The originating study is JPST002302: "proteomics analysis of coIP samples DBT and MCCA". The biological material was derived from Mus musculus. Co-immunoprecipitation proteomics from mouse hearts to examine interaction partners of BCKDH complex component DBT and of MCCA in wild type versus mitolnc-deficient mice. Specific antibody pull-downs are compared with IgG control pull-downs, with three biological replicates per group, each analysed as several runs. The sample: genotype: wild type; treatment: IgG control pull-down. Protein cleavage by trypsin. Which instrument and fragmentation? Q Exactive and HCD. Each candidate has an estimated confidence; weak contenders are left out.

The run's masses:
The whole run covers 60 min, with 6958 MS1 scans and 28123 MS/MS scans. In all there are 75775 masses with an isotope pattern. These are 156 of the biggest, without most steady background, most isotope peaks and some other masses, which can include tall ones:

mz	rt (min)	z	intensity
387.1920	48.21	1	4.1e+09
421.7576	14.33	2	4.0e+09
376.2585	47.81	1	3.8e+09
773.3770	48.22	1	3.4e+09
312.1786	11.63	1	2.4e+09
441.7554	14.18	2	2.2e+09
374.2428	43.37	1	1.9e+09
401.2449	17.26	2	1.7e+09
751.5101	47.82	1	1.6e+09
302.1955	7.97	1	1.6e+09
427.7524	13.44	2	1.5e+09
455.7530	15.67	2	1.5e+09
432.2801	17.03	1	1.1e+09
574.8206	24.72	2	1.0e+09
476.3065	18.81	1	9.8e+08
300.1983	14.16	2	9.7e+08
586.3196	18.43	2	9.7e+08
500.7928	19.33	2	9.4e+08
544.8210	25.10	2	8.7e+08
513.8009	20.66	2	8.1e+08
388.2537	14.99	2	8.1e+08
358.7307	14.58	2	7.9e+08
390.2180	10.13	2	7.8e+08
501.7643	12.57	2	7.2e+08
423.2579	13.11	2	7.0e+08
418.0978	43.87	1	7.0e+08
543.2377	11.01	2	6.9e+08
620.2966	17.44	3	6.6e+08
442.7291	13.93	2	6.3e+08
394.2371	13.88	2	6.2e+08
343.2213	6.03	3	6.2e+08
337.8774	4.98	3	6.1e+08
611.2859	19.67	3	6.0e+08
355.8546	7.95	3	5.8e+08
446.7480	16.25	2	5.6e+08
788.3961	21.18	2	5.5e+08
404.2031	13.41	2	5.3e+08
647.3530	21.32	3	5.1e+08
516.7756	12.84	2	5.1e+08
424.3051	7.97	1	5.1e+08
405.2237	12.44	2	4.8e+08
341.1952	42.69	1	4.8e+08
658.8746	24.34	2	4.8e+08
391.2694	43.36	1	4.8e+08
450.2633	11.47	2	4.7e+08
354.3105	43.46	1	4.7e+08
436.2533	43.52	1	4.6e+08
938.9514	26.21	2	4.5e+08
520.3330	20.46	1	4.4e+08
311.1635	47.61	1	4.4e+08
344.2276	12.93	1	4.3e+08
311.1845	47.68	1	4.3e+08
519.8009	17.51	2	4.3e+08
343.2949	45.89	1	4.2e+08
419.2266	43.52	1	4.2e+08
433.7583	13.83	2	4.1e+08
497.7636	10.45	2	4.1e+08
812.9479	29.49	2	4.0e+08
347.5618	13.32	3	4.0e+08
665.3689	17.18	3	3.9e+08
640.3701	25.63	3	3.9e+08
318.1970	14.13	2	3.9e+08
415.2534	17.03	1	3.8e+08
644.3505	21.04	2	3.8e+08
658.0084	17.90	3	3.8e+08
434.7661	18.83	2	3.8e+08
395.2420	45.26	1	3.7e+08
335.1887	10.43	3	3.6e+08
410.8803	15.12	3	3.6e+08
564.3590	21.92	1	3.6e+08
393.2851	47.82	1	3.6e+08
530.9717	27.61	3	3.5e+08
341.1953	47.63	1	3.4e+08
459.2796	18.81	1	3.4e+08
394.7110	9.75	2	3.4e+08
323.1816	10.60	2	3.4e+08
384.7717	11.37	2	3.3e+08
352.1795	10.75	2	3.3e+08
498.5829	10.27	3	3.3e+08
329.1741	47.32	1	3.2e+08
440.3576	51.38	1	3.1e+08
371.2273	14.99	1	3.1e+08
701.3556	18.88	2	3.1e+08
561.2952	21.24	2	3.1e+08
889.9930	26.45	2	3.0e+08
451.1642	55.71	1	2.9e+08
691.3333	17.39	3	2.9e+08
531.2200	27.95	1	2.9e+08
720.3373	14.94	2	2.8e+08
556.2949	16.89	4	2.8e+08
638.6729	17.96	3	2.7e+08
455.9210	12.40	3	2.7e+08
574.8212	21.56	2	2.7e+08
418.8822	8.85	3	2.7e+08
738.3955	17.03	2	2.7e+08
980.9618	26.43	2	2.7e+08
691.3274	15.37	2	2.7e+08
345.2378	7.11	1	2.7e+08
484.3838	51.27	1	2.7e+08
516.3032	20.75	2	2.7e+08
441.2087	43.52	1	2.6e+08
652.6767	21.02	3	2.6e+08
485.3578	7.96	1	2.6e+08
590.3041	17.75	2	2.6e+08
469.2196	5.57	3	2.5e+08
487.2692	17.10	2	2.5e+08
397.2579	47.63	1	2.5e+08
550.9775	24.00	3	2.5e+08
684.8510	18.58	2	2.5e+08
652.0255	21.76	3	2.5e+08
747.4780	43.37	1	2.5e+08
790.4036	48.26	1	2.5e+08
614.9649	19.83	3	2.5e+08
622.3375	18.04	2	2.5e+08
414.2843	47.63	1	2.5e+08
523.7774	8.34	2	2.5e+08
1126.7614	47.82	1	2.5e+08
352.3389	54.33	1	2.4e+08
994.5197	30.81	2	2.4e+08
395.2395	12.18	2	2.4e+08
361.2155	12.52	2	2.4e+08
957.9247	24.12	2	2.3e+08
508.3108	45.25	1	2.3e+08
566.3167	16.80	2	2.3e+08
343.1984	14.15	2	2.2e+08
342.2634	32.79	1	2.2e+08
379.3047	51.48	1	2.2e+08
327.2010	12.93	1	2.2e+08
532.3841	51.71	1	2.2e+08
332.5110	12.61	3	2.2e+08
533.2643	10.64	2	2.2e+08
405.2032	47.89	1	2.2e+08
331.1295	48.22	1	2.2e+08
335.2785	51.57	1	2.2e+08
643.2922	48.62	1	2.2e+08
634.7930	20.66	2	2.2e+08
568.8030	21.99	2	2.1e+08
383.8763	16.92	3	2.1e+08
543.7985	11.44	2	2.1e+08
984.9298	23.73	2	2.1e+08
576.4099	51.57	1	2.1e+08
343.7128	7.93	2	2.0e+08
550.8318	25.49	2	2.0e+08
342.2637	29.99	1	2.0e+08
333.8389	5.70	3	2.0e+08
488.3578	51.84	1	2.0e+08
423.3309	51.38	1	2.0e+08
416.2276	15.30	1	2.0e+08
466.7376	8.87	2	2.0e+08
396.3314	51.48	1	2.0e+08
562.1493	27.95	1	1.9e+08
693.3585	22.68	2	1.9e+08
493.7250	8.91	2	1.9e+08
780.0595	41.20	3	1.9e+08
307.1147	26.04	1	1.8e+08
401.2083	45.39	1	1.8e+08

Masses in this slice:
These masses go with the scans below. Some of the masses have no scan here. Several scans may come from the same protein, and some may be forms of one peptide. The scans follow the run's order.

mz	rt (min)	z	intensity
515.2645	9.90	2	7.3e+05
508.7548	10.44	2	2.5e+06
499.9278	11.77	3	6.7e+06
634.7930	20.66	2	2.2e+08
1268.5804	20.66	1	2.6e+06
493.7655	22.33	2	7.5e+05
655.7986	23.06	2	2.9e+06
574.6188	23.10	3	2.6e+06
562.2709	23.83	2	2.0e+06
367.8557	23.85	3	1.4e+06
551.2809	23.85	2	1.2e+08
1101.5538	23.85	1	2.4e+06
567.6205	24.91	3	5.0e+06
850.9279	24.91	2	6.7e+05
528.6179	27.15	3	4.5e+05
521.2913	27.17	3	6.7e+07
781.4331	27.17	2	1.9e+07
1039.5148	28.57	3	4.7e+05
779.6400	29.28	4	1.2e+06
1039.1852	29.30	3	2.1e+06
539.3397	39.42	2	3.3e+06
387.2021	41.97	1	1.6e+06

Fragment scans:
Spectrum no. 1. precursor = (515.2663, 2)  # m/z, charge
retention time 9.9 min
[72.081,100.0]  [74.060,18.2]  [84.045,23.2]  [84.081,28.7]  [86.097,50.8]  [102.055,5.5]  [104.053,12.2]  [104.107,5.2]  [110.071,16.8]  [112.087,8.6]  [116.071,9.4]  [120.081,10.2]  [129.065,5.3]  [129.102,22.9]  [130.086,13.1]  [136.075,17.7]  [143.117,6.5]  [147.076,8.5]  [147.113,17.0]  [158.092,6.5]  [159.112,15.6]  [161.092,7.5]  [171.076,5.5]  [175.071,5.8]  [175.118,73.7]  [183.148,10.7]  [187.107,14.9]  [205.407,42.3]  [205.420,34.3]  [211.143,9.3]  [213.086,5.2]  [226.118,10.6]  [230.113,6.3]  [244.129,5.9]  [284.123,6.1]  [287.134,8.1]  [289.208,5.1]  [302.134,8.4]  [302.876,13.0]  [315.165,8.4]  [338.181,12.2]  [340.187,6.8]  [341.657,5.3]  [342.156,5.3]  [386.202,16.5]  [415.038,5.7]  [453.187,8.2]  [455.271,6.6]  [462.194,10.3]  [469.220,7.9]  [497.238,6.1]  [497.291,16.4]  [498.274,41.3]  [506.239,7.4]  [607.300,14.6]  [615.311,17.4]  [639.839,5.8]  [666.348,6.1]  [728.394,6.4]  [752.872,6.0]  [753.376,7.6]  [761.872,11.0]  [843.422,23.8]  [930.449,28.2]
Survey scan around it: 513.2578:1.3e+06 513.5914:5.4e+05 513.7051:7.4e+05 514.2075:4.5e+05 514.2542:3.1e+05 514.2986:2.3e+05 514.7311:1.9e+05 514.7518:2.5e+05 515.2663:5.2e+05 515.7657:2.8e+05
Peak labels: 147.113 = y1; 244.129 = y2; 315.165 = y3; 386.202 = y4; 615.311 = y6; 728.394 = y7; 843.422 = y8; 930.449 = y9; 187.107 = b2; 302.134 = b3; 129.102 = y1-H2O; 130.086 = y1-NH3; 226.118 = y2-H2O; 497.238 = y5-NH3; 284.123 = b3-H2O; 159.112 = a2; 72.081 = immonium V; 74.060 = immonium T; 84.045 = immonium Q-NH3; 84.081 = immonium K-NH3; 86.097 = immonium L/I
Ranked matches: {"VSDLTQAAN(-17.03)K": "75%", "none of these": "25%"}
Protein: Desmin (Des, P31001), if the peptide is right

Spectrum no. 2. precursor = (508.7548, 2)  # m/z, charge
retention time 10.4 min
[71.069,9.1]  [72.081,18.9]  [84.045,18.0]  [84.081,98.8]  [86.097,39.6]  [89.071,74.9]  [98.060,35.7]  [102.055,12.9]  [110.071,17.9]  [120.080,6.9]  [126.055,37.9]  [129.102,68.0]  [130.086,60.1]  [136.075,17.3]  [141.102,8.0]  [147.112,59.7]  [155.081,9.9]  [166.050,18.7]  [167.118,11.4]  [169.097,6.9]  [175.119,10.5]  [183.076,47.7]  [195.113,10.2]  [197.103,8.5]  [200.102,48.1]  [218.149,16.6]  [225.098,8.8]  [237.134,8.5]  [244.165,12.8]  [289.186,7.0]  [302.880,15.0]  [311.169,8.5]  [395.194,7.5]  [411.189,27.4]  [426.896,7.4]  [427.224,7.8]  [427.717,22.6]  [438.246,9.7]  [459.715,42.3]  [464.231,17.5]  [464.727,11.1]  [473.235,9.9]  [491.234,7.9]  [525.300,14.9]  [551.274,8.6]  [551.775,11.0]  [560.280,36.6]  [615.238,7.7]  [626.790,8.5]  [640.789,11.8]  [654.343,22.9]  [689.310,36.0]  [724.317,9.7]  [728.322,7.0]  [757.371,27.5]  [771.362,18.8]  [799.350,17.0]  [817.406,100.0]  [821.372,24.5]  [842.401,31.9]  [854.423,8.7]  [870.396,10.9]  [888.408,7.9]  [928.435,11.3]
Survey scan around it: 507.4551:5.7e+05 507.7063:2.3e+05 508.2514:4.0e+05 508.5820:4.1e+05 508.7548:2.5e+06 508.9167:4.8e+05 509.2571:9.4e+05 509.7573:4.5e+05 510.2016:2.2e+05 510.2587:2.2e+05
Peak labels: 147.112 = y1; 218.149 = y2; 289.186 = y3; 654.343 = y6; 817.406 = y7; 473.235 = y8++; 200.102 = b2; 615.238 = b5; 728.322 = b6; 870.396 = b8; 129.102 = y1-H2O; 130.086 = y1-NH3; 928.435 = y8-NH3; 464.231 = y8-H2O++; 464.727 = y8-NH3++; 183.076 = b2-NH3; 842.401 = a8; 84.045 = immonium Q-NH3; 84.081 = immonium K-NH3; 86.097 = immonium L/I; 136.075 = immonium Y
Ranked matches: {"AQYETIAAK with a sodium ion in place of a proton (+21.982 Da); the site is not settled": "90%"}
Protein: Desmin (Des, P31001)

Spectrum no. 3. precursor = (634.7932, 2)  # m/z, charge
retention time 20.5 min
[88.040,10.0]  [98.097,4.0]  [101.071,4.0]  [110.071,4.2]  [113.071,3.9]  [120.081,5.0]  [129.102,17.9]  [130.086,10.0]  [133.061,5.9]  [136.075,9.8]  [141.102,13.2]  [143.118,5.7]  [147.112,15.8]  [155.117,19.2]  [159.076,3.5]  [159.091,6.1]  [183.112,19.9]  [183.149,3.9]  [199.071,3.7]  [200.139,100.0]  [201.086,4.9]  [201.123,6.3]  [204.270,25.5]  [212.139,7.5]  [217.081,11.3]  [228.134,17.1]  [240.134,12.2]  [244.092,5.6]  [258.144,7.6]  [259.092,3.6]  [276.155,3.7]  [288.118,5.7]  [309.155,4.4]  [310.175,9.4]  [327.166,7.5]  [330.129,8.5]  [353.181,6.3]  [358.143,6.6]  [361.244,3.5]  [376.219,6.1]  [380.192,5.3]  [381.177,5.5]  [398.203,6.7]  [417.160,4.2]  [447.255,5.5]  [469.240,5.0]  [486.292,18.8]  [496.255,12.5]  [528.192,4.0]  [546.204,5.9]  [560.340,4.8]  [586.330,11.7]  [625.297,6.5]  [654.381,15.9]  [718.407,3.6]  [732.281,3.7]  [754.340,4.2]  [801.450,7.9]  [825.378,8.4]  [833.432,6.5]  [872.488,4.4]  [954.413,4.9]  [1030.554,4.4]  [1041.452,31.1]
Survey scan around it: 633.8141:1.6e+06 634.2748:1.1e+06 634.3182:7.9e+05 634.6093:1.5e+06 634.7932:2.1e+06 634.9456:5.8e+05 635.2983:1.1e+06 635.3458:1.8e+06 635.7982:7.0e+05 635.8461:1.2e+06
Peak labels: 147.112 = y1; 310.175 = y2; 496.255 = y3; 625.297 = y4; 754.340 = y5; 825.378 = y6; 954.413 = y7; 1041.452 = y8; 228.134 = b2; 129.102 = y1-H2O; 130.086 = y1-NH3; 200.139 = a2; 288.118 = internal-SEA; 330.129 = internal-EAE; 417.160 = internal-SEAE; 136.075 = immonium Y; 159.091 = immonium W
Ranked matches: {"NISEAEEWYK": "99%"}
Protein: Desmin (Des, P31001)

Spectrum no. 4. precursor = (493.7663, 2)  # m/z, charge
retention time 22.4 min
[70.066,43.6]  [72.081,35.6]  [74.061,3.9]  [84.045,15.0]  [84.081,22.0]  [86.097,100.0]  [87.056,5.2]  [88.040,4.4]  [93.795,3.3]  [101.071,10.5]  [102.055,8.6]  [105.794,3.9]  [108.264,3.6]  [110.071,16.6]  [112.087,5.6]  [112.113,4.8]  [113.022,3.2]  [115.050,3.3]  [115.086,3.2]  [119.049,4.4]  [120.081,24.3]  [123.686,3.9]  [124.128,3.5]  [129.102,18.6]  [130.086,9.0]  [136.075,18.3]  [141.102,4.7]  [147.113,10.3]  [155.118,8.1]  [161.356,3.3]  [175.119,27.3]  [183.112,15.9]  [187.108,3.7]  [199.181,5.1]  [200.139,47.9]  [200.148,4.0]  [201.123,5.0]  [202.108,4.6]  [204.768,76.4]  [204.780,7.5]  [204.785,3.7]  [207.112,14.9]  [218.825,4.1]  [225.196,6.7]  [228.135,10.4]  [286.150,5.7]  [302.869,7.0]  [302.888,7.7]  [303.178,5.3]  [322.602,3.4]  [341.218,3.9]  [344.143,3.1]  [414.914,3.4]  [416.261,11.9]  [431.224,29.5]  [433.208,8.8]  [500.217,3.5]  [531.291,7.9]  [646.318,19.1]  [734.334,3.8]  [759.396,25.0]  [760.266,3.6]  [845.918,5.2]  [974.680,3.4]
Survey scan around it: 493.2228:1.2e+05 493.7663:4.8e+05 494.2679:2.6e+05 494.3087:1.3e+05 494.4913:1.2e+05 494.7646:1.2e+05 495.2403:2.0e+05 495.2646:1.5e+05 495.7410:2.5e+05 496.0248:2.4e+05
Peak labels: 175.119 = y1; 303.178 = y2; 416.261 = y3; 531.291 = y4; 646.318 = y5; 759.396 = y6; 228.135 = b2; 341.218 = b3; 286.150 = y2-NH3; 87.056 = a1; 200.139 = a2; 344.143 = internal-IDD; 84.045 = immonium Q-NH3; 86.097 = immonium L/I; 88.040 = immonium D; 101.071 = immonium Q; 112.087 = immonium R-NH3
Ranked matches: {"NLIDDLQR": "99%"}
Protein: Desmin (Des, P31001)

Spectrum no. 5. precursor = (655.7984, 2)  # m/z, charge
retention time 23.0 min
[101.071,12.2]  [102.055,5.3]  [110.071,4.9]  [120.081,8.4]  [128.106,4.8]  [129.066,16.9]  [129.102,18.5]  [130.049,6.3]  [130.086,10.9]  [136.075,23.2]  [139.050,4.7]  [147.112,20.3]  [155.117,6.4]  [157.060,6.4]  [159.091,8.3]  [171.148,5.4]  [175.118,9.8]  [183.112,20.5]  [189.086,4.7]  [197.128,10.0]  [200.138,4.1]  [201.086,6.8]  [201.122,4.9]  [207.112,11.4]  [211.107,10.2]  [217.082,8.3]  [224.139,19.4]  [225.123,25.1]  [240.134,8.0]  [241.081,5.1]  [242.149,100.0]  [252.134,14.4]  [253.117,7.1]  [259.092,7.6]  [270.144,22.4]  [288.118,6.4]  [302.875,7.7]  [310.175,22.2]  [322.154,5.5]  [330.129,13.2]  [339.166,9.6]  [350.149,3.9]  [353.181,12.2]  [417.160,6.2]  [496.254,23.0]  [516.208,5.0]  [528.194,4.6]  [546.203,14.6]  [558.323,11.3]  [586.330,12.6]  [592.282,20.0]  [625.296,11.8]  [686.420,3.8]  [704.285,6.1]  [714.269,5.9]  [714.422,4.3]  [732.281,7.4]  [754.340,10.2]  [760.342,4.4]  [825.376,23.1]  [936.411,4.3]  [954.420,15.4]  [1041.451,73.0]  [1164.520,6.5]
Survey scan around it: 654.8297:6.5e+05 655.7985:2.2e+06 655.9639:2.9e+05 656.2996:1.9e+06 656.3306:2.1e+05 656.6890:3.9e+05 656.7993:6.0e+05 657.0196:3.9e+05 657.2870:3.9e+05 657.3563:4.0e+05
Relative to scan 3, the neutral mass is about 42.01 Da heavier. The peaks in common include scan 3's y1, y2, y3, y4, y5, y6, y7 and y8. Moved by the same mass: that scan's b2 to 270.144.
Peak labels: 147.112 = y1; 310.175 = y2; 496.254 = y3; 625.296 = y4; 754.340 = y5; 825.376 = y6; 954.420 = y7; 1041.451 = y8; 157.060 = b1; 270.144 = b2; 129.102 = y1-H2O; 130.086 = y1-NH3; 936.411 = y7-H2O; 252.134 = b2-H2O; 253.117 = b2-NH3; 339.166 = b3-H2O; 129.066 = a1; 242.149 = a2; 183.112 = internal-IS-H2O; 189.086 = internal-SE-CO; 201.086 = internal-EA; 201.122 = internal-IS; 217.082 = internal-SE; 241.081 = internal-EE-H2O; 259.092 = internal-EE; 288.118 = internal-SEA; 322.154 = internal-WY-CO; 330.129 = internal-EAE; 350.149 = internal-WY; 417.160 = internal-SEAE; 516.208 = internal-AEEW; 102.055 = immonium E; 136.075 = immonium Y; 159.091 = immonium W
Ranked matches: {"(+42.01)-NISEAEEWYK": "80%", "none of these": "20%"}
Protein: Desmin (Des, P31001), if the peptide is right

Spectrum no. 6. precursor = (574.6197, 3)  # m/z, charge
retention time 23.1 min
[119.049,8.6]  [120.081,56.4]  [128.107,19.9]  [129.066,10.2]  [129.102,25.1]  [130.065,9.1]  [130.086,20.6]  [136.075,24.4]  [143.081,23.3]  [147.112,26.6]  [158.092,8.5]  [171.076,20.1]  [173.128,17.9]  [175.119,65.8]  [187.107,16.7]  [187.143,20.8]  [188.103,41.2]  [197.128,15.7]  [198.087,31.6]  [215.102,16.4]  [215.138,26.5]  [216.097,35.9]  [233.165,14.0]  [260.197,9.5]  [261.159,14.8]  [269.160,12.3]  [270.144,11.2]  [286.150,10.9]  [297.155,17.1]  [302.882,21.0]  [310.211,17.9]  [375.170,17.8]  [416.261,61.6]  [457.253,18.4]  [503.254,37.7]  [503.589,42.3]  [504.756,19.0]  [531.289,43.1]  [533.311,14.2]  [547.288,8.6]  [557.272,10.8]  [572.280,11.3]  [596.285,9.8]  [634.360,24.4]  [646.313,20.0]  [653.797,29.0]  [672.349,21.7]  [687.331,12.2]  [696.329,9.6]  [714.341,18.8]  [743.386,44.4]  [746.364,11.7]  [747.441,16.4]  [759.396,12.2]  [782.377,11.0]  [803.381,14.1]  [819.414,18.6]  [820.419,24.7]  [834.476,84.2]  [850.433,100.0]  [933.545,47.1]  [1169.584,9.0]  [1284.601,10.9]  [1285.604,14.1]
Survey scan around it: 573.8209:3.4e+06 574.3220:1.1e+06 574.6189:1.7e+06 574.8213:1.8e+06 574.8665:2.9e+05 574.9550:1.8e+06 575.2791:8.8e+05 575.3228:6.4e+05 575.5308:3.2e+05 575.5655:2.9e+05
Peak labels: none made
Ranked matches: no reliable match

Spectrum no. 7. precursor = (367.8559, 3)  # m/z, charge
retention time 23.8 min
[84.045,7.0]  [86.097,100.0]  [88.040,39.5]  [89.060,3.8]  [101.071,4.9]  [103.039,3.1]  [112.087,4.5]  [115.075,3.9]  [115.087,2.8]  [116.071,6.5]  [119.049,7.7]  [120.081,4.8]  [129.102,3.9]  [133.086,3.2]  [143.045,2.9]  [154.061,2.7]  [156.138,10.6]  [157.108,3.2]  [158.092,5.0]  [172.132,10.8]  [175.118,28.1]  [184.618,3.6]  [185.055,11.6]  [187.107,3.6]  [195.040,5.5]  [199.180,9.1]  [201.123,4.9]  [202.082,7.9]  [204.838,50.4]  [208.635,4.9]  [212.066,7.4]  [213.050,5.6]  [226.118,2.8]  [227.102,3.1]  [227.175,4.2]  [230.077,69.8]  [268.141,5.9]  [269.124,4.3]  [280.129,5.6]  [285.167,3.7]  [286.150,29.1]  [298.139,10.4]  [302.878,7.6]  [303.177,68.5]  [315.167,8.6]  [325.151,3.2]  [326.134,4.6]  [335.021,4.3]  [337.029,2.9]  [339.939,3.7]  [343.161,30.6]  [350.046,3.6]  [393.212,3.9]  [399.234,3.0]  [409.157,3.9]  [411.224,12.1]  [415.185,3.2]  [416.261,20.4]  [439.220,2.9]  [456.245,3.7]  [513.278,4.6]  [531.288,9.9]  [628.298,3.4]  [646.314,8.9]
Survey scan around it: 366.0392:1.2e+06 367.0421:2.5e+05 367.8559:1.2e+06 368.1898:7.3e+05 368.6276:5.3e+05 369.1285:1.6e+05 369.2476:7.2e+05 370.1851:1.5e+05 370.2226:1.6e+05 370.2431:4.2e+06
Compared with scan 4, the neutral mass is about 115.03 Da heavier. The peaks in common include that scan's y1, y2, y3, y4 and y5. Moved by the same mass: scan 4's b2 to 343.161 (b3 here), b3 to 456.245 (b4 here).
Peak labels: 175.118 = y1; 303.177 = y2; 416.261 = y3; 208.635 = y3++; 531.288 = y4; 646.314 = y5; 230.077 = b2; 343.161 = b3; 456.245 = b4; 157.108 = y1-H2O; 158.092 = y1-NH3; 285.167 = y2-H2O; 286.150 = y2-NH3; 399.234 = y3-NH3; 513.278 = y4-H2O; 628.298 = y5-H2O; 212.066 = b2-H2O; 213.050 = b2-NH3; 325.151 = b3-H2O; 326.134 = b3-NH3; 439.220 = b4-NH3; 88.040 = a1; 202.082 = a2; 315.167 = a3; 199.180 = internal-LI-CO; 227.175 = internal-LI; 84.045 = immonium Q-NH3; 86.097 = immonium L/I; 101.071 = immonium Q; 112.087 = immonium R-NH3
Ranked matches: {"DNLIDDLQR": "99%"}
Protein: Desmin (Des, P31001)

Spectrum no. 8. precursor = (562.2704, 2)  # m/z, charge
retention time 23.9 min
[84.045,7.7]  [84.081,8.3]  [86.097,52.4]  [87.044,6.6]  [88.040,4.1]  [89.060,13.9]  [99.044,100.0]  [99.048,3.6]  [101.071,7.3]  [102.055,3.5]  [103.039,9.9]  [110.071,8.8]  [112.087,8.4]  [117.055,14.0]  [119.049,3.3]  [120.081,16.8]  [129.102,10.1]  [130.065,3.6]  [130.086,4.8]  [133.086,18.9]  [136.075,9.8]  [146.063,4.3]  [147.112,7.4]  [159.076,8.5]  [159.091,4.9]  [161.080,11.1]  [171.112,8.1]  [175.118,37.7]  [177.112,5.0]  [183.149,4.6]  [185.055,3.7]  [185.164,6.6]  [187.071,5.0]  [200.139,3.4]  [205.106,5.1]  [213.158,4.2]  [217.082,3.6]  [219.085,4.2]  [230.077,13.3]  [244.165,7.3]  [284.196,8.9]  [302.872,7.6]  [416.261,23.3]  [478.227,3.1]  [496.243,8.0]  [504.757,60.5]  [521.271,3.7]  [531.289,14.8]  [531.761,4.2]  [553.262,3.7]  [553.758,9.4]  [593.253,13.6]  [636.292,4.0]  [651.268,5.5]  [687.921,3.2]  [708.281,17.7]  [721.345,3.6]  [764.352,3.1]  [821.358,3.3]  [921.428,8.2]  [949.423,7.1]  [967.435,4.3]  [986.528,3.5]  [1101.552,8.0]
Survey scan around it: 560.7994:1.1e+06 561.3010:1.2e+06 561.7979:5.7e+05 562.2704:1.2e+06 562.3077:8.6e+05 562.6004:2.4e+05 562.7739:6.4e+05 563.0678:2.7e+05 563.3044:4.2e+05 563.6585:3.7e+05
Against scan 7, the neutral mass is about 21.98 Da heavier. Shared peaks include that scan's y1, y3 and y4. Shifted by that mass: scan 7's b4 to 478.227.
Peak labels: 175.118 = y1; 416.261 = y3; 531.289 = y4; 986.528 = y8; 478.227 = b4; 593.253 = b5; 708.281 = b6; 821.358 = b7; 949.423 = b8; 921.428 = a8; 553.262 = prec-H2O++; 553.758 = prec-NH3++; 84.045 = immonium Q-NH3; 86.097 = immonium L/I; 88.040 = immonium D; 101.071 = immonium Q; 112.087 = immonium R-NH3
Ranked matches: {"DNLIDDLQR + a sodium ion in place of a proton (+21.982 Da) (site open)": "90%"}
Protein: Desmin (Des, P31001)

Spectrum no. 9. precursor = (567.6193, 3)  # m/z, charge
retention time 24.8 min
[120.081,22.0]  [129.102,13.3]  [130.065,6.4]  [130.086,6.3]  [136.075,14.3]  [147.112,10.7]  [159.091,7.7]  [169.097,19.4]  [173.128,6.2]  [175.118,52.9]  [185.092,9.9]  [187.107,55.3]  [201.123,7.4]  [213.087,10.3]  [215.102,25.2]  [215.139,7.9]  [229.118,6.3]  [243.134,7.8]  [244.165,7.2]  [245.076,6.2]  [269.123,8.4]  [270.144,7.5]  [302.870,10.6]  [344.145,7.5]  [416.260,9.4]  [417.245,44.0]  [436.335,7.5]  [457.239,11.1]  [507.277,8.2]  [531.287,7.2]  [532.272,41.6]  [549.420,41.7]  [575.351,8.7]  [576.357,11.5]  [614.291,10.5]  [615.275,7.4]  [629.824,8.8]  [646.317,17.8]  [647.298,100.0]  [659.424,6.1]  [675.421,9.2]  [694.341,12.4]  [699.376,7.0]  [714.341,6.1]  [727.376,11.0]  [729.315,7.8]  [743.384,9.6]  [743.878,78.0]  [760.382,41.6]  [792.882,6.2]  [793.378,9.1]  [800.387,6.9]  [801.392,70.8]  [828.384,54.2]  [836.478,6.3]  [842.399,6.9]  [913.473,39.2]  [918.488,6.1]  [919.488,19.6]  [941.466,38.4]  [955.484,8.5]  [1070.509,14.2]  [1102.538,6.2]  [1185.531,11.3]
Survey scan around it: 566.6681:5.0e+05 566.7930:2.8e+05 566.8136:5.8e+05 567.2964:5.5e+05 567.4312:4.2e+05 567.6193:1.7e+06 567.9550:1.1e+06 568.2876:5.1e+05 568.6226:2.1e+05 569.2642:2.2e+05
Peak labels: 175.118 = y1; 417.245 = y3; 532.272 = y4; 647.298 = y5; 760.382 = y6; 1102.538 = y9; 629.824 = y10++; 694.341 = y11++; 743.878 = y12++; 801.392 = y13++; 215.102 = b2; 714.341 = b6; 828.384 = b7; 941.466 = b8; 792.882 = y13-NH3++; 187.107 = a2; 800.387 = a7; 913.473 = a8; 201.123 = internal-VE-CO; 215.139 = internal-LQ(+0.98)-CO; 229.118 = internal-VE; 243.134 = internal-LQ(+0.98); 344.145 = internal-DVE; 793.378 = y13-NH3++ isotope
Ranked matches: {"VDVERDNLIDDLQ(+0.98)R": "98%"}
Protein: Desmin (Des, P31001)

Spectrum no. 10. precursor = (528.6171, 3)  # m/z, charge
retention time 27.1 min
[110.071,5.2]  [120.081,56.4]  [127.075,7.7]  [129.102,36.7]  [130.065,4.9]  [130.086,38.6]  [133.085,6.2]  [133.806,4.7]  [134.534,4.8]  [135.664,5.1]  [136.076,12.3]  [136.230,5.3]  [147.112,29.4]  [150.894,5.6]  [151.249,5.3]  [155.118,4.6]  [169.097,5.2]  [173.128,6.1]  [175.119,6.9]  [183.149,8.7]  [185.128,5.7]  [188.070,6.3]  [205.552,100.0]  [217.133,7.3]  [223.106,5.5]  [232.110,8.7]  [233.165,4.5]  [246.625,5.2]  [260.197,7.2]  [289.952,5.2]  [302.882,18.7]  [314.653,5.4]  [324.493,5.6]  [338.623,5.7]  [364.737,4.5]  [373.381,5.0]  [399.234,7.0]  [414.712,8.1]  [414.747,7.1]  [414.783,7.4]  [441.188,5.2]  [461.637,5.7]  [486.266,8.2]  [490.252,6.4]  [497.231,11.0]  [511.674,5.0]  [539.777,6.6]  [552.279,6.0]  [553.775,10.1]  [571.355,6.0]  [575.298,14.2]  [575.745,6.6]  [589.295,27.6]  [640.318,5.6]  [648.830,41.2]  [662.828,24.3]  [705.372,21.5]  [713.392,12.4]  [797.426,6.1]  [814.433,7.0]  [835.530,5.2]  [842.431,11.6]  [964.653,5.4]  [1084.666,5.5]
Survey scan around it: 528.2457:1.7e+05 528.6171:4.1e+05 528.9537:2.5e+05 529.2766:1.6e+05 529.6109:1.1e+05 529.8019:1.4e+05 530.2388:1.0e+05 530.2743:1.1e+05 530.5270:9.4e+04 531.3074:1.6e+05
Peak labels: 147.112 = y1; 260.197 = y2; 399.234 = b3; 486.266 = b4; 713.392 = b6; 842.431 = b7; 497.231 = b8++; 553.775 = b9++; 589.295 = b10++; 662.828 = b11++; 129.102 = y1-H2O; 130.086 = y1-NH3; 648.830 = y11-H2O++; 705.372 = y12-H2O++; 185.128 = internal-IA; 120.081 = immonium F
Ranked matches: {"RIESLNEEIAFLK, carrying a sodium ion in place of a proton (+21.982 Da) at an undetermined site": "90%"}
Protein: Desmin (Des, P31001)

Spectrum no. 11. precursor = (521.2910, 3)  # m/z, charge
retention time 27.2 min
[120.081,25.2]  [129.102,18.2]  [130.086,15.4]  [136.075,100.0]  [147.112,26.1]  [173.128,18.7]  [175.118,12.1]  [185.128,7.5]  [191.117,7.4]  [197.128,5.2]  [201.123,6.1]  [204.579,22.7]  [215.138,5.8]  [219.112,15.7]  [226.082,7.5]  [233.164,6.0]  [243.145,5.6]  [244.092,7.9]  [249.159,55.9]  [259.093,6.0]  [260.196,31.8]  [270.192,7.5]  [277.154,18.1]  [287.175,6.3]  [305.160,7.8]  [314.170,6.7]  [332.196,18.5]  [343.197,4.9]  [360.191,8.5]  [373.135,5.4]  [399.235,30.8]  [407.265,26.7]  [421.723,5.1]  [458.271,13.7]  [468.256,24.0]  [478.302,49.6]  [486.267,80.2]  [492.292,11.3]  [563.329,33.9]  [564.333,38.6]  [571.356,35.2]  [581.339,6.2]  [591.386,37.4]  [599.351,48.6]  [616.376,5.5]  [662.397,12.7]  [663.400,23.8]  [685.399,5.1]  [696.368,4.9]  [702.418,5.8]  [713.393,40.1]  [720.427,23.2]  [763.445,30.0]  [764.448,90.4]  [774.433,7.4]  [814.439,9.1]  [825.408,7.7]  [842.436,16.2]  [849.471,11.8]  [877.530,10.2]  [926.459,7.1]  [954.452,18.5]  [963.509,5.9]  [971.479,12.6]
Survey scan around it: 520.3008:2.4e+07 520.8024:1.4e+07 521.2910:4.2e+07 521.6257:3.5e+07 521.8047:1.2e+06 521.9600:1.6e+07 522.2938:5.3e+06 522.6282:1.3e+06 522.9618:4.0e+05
Relative to scan 10, the neutral mass is about 21.98 Da lighter. The peaks in common include scan 10's b3, b4, b6, b7, y1 and y2.
Peak labels: 147.112 = y1; 260.196 = y2; 407.265 = y3; 478.302 = y4; 591.386 = y5; 720.427 = y6; 849.471 = y7; 963.509 = y8; 270.192 = b2; 399.235 = b3; 486.267 = b4; 599.351 = b5; 713.393 = b6; 842.436 = b7; 421.723 = b7++; 971.479 = b8; 129.102 = y1-H2O; 130.086 = y1-NH3; 702.418 = y6-H2O; 191.117 = b3-H2O++; 468.256 = b4-H2O; 581.339 = b5-H2O; 696.368 = b6-NH3; 825.408 = b7-NH3; 954.452 = b8-NH3; 458.271 = a4; 571.356 = a5; 685.399 = a6; 814.439 = a7; 173.128 = internal-SL-CO; 185.128 = internal-IA; 201.123 = internal-SL; 219.112 = internal-AF; 226.082 = internal-NE-H2O; 244.092 = internal-NE; 259.093 = internal-EE; 314.170 = internal-EIA; 332.196 = internal-IAF; 373.135 = internal-NEE; 120.081 = immonium F
Ranked matches: {"RIESLNEEIAFLK": "99%"}
Protein: Desmin (Des, P31001)

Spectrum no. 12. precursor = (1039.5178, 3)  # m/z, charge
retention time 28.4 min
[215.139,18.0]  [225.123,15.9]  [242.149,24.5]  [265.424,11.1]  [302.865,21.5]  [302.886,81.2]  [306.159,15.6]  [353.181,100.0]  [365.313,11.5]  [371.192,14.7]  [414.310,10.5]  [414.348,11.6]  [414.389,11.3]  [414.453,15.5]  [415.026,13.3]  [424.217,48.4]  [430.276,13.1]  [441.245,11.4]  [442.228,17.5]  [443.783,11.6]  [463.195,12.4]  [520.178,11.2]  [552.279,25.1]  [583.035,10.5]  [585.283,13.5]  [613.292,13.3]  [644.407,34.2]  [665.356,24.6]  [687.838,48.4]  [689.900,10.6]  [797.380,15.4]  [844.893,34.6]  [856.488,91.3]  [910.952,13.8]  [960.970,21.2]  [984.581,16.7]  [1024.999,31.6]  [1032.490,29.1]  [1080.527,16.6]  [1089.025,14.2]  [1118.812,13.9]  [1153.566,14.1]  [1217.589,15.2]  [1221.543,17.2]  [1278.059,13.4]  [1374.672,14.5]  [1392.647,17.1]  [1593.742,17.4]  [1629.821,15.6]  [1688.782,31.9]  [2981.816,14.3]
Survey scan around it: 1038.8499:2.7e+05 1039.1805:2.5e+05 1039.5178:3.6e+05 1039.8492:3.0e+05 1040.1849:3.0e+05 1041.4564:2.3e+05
Peak labels: 430.276 = y4; 644.407 = y6; 856.488 = y8; 984.581 = y9; 1593.742 = y14; 797.380 = y14++; 960.970 = y17++; 1024.999 = y18++; 1089.025 = y19++; 1217.589 = y21++; 371.192 = b3; 442.228 = b4; 225.123 = b2-H2O; 353.181 = b3-H2O; 424.217 = b4-H2O; 552.279 = b5-H2O; 665.356 = b6-H2O; 215.139 = a2; 242.149 = internal-LQ; 441.245 = internal-LQAQ
Ranked matches: {"ELQAQLQEQQVQ(+0.98)VEMDM(+15.99)SKPDLTAALR": "40%", "ELQAQLQEQQVQ(+0.98)VEM(+15.99)DMSKPDLTAALR": "25%", "ELQAQLQEQQ(+0.98)VQVEM(+15.99)DMSKPDLTAALR": "15%", "none of these": "20%"}
The site of the modification is ambiguous.
Protein: Desmin (Des, P31001)

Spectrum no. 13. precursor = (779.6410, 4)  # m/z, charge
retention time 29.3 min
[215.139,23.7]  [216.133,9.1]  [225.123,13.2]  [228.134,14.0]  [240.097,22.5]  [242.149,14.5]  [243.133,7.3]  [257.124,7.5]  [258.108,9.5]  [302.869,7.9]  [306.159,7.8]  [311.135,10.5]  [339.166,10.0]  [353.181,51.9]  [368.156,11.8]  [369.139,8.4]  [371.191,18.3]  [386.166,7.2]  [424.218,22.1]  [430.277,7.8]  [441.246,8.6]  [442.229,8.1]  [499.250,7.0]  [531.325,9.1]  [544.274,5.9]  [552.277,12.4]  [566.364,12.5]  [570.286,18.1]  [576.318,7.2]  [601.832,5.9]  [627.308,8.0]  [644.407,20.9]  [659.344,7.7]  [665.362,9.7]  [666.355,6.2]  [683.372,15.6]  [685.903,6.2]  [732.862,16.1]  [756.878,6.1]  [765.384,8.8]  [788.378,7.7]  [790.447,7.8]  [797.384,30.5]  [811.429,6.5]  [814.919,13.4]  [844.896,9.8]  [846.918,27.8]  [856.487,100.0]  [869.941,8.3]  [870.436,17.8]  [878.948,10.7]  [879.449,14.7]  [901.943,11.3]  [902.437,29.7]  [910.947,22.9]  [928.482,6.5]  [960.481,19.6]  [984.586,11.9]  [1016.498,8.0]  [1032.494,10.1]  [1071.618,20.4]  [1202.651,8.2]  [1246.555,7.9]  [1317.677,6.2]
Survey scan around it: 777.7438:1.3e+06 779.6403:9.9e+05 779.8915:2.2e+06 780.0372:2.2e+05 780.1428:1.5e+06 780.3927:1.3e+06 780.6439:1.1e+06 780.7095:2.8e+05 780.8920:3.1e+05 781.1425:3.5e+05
Peak labels: 430.277 = y4; 531.325 = y5; 644.407 = y6; 856.487 = y8; 984.586 = y9; 1071.618 = y10; 1202.651 = y11; 601.832 = y11++; 1317.677 = y12; 659.344 = y12++; 732.862 = y13++; 797.384 = y14++; 846.918 = y15++; 910.947 = y16++; 960.481 = y17++; 243.133 = b2; 371.191 = b3; 442.229 = b4; 570.286 = b5; 683.372 = b6; 811.429 = b7; 765.384 = y14-CH4SO++; 788.378 = y14-H2O++; 814.919 = y15-CH4SO++; 878.948 = y16-CH4SO++; 901.943 = y16-H2O++; 902.437 = y16-NH3++; 928.482 = y17-CH4SO++; 225.123 = b2-H2O; 353.181 = b3-H2O; 424.218 = b4-H2O; 552.277 = b5-H2O; 665.362 = b6-H2O; 215.139 = a2; 216.133 = internal-SK; 228.134 = internal-QV; 240.097 = internal-QE-H2O; 242.149 = internal-LQ; 257.124 = internal-QQ; 258.108 = internal-QE; 368.156 = internal-QEQ-H2O; 386.166 = internal-QEQ; 441.246 = internal-LQAQ; 499.250 = internal-QLQE; 879.449 = y16-CH4SO++ isotope
Ranked matches: {"ELQAQLQEQQVQVEM(+15.99)DMSKPDLTAALR": "99%"}
Protein: Desmin (Des, P31001)

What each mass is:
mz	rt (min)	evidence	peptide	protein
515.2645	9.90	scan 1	VSDLTQAAN(-17.03)K (uncertain)	Des, if the peptide is right
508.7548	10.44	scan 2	AQYETIAAK and a sodium ion in place of a proton (+21.982 Da), position not fixed by the fragments	Des
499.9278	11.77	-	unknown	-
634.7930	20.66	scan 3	NISEAEEWYK	Des
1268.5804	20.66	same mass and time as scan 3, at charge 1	NISEAEEWYK	Des
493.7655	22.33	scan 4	NLIDDLQR	Des
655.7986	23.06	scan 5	(+42.01)-NISEAEEWYK (uncertain)	Des, if the peptide is right
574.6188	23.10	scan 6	unknown	-
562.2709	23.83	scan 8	DNLIDDLQR and a sodium ion in place of a proton (+21.982 Da), position not fixed by the fragments	Des
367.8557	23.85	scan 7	DNLIDDLQR	Des
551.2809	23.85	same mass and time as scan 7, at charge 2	DNLIDDLQR	Des
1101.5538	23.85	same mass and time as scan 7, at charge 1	DNLIDDLQR	Des
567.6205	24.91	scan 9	VDVERDNLIDDLQ(+0.98)R	Des
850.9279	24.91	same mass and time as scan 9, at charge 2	VDVERDNLIDDLQ(+0.98)R	Des
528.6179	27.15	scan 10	RIESLNEEIAFLK with a sodium ion in place of a proton (+21.982 Da) (unlocalised)	Des
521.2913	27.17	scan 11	RIESLNEEIAFLK	Des
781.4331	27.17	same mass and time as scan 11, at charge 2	RIESLNEEIAFLK	Des
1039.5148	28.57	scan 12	ELQAQLQEQQVQ(+0.98)VEMDM(+15.99)SKPDLTAALR (site uncertain)	Des
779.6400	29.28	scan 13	ELQAQLQEQQVQVEM(+15.99)DMSKPDLTAALR	Des
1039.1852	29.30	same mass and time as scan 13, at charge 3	ELQAQLQEQQVQVEM(+15.99)DMSKPDLTAALR	Des
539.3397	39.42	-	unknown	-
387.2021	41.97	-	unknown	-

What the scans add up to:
- Scans 2, 3, 4, 7, 8, 9, 10, 11, 12 and 13: 7 peptides of Desmin (Des, P31001). These scans cover residues 175-188, 227-239, 248-274 and 278-296 of its 469 residues. Scans 1 and 5 may belong here too.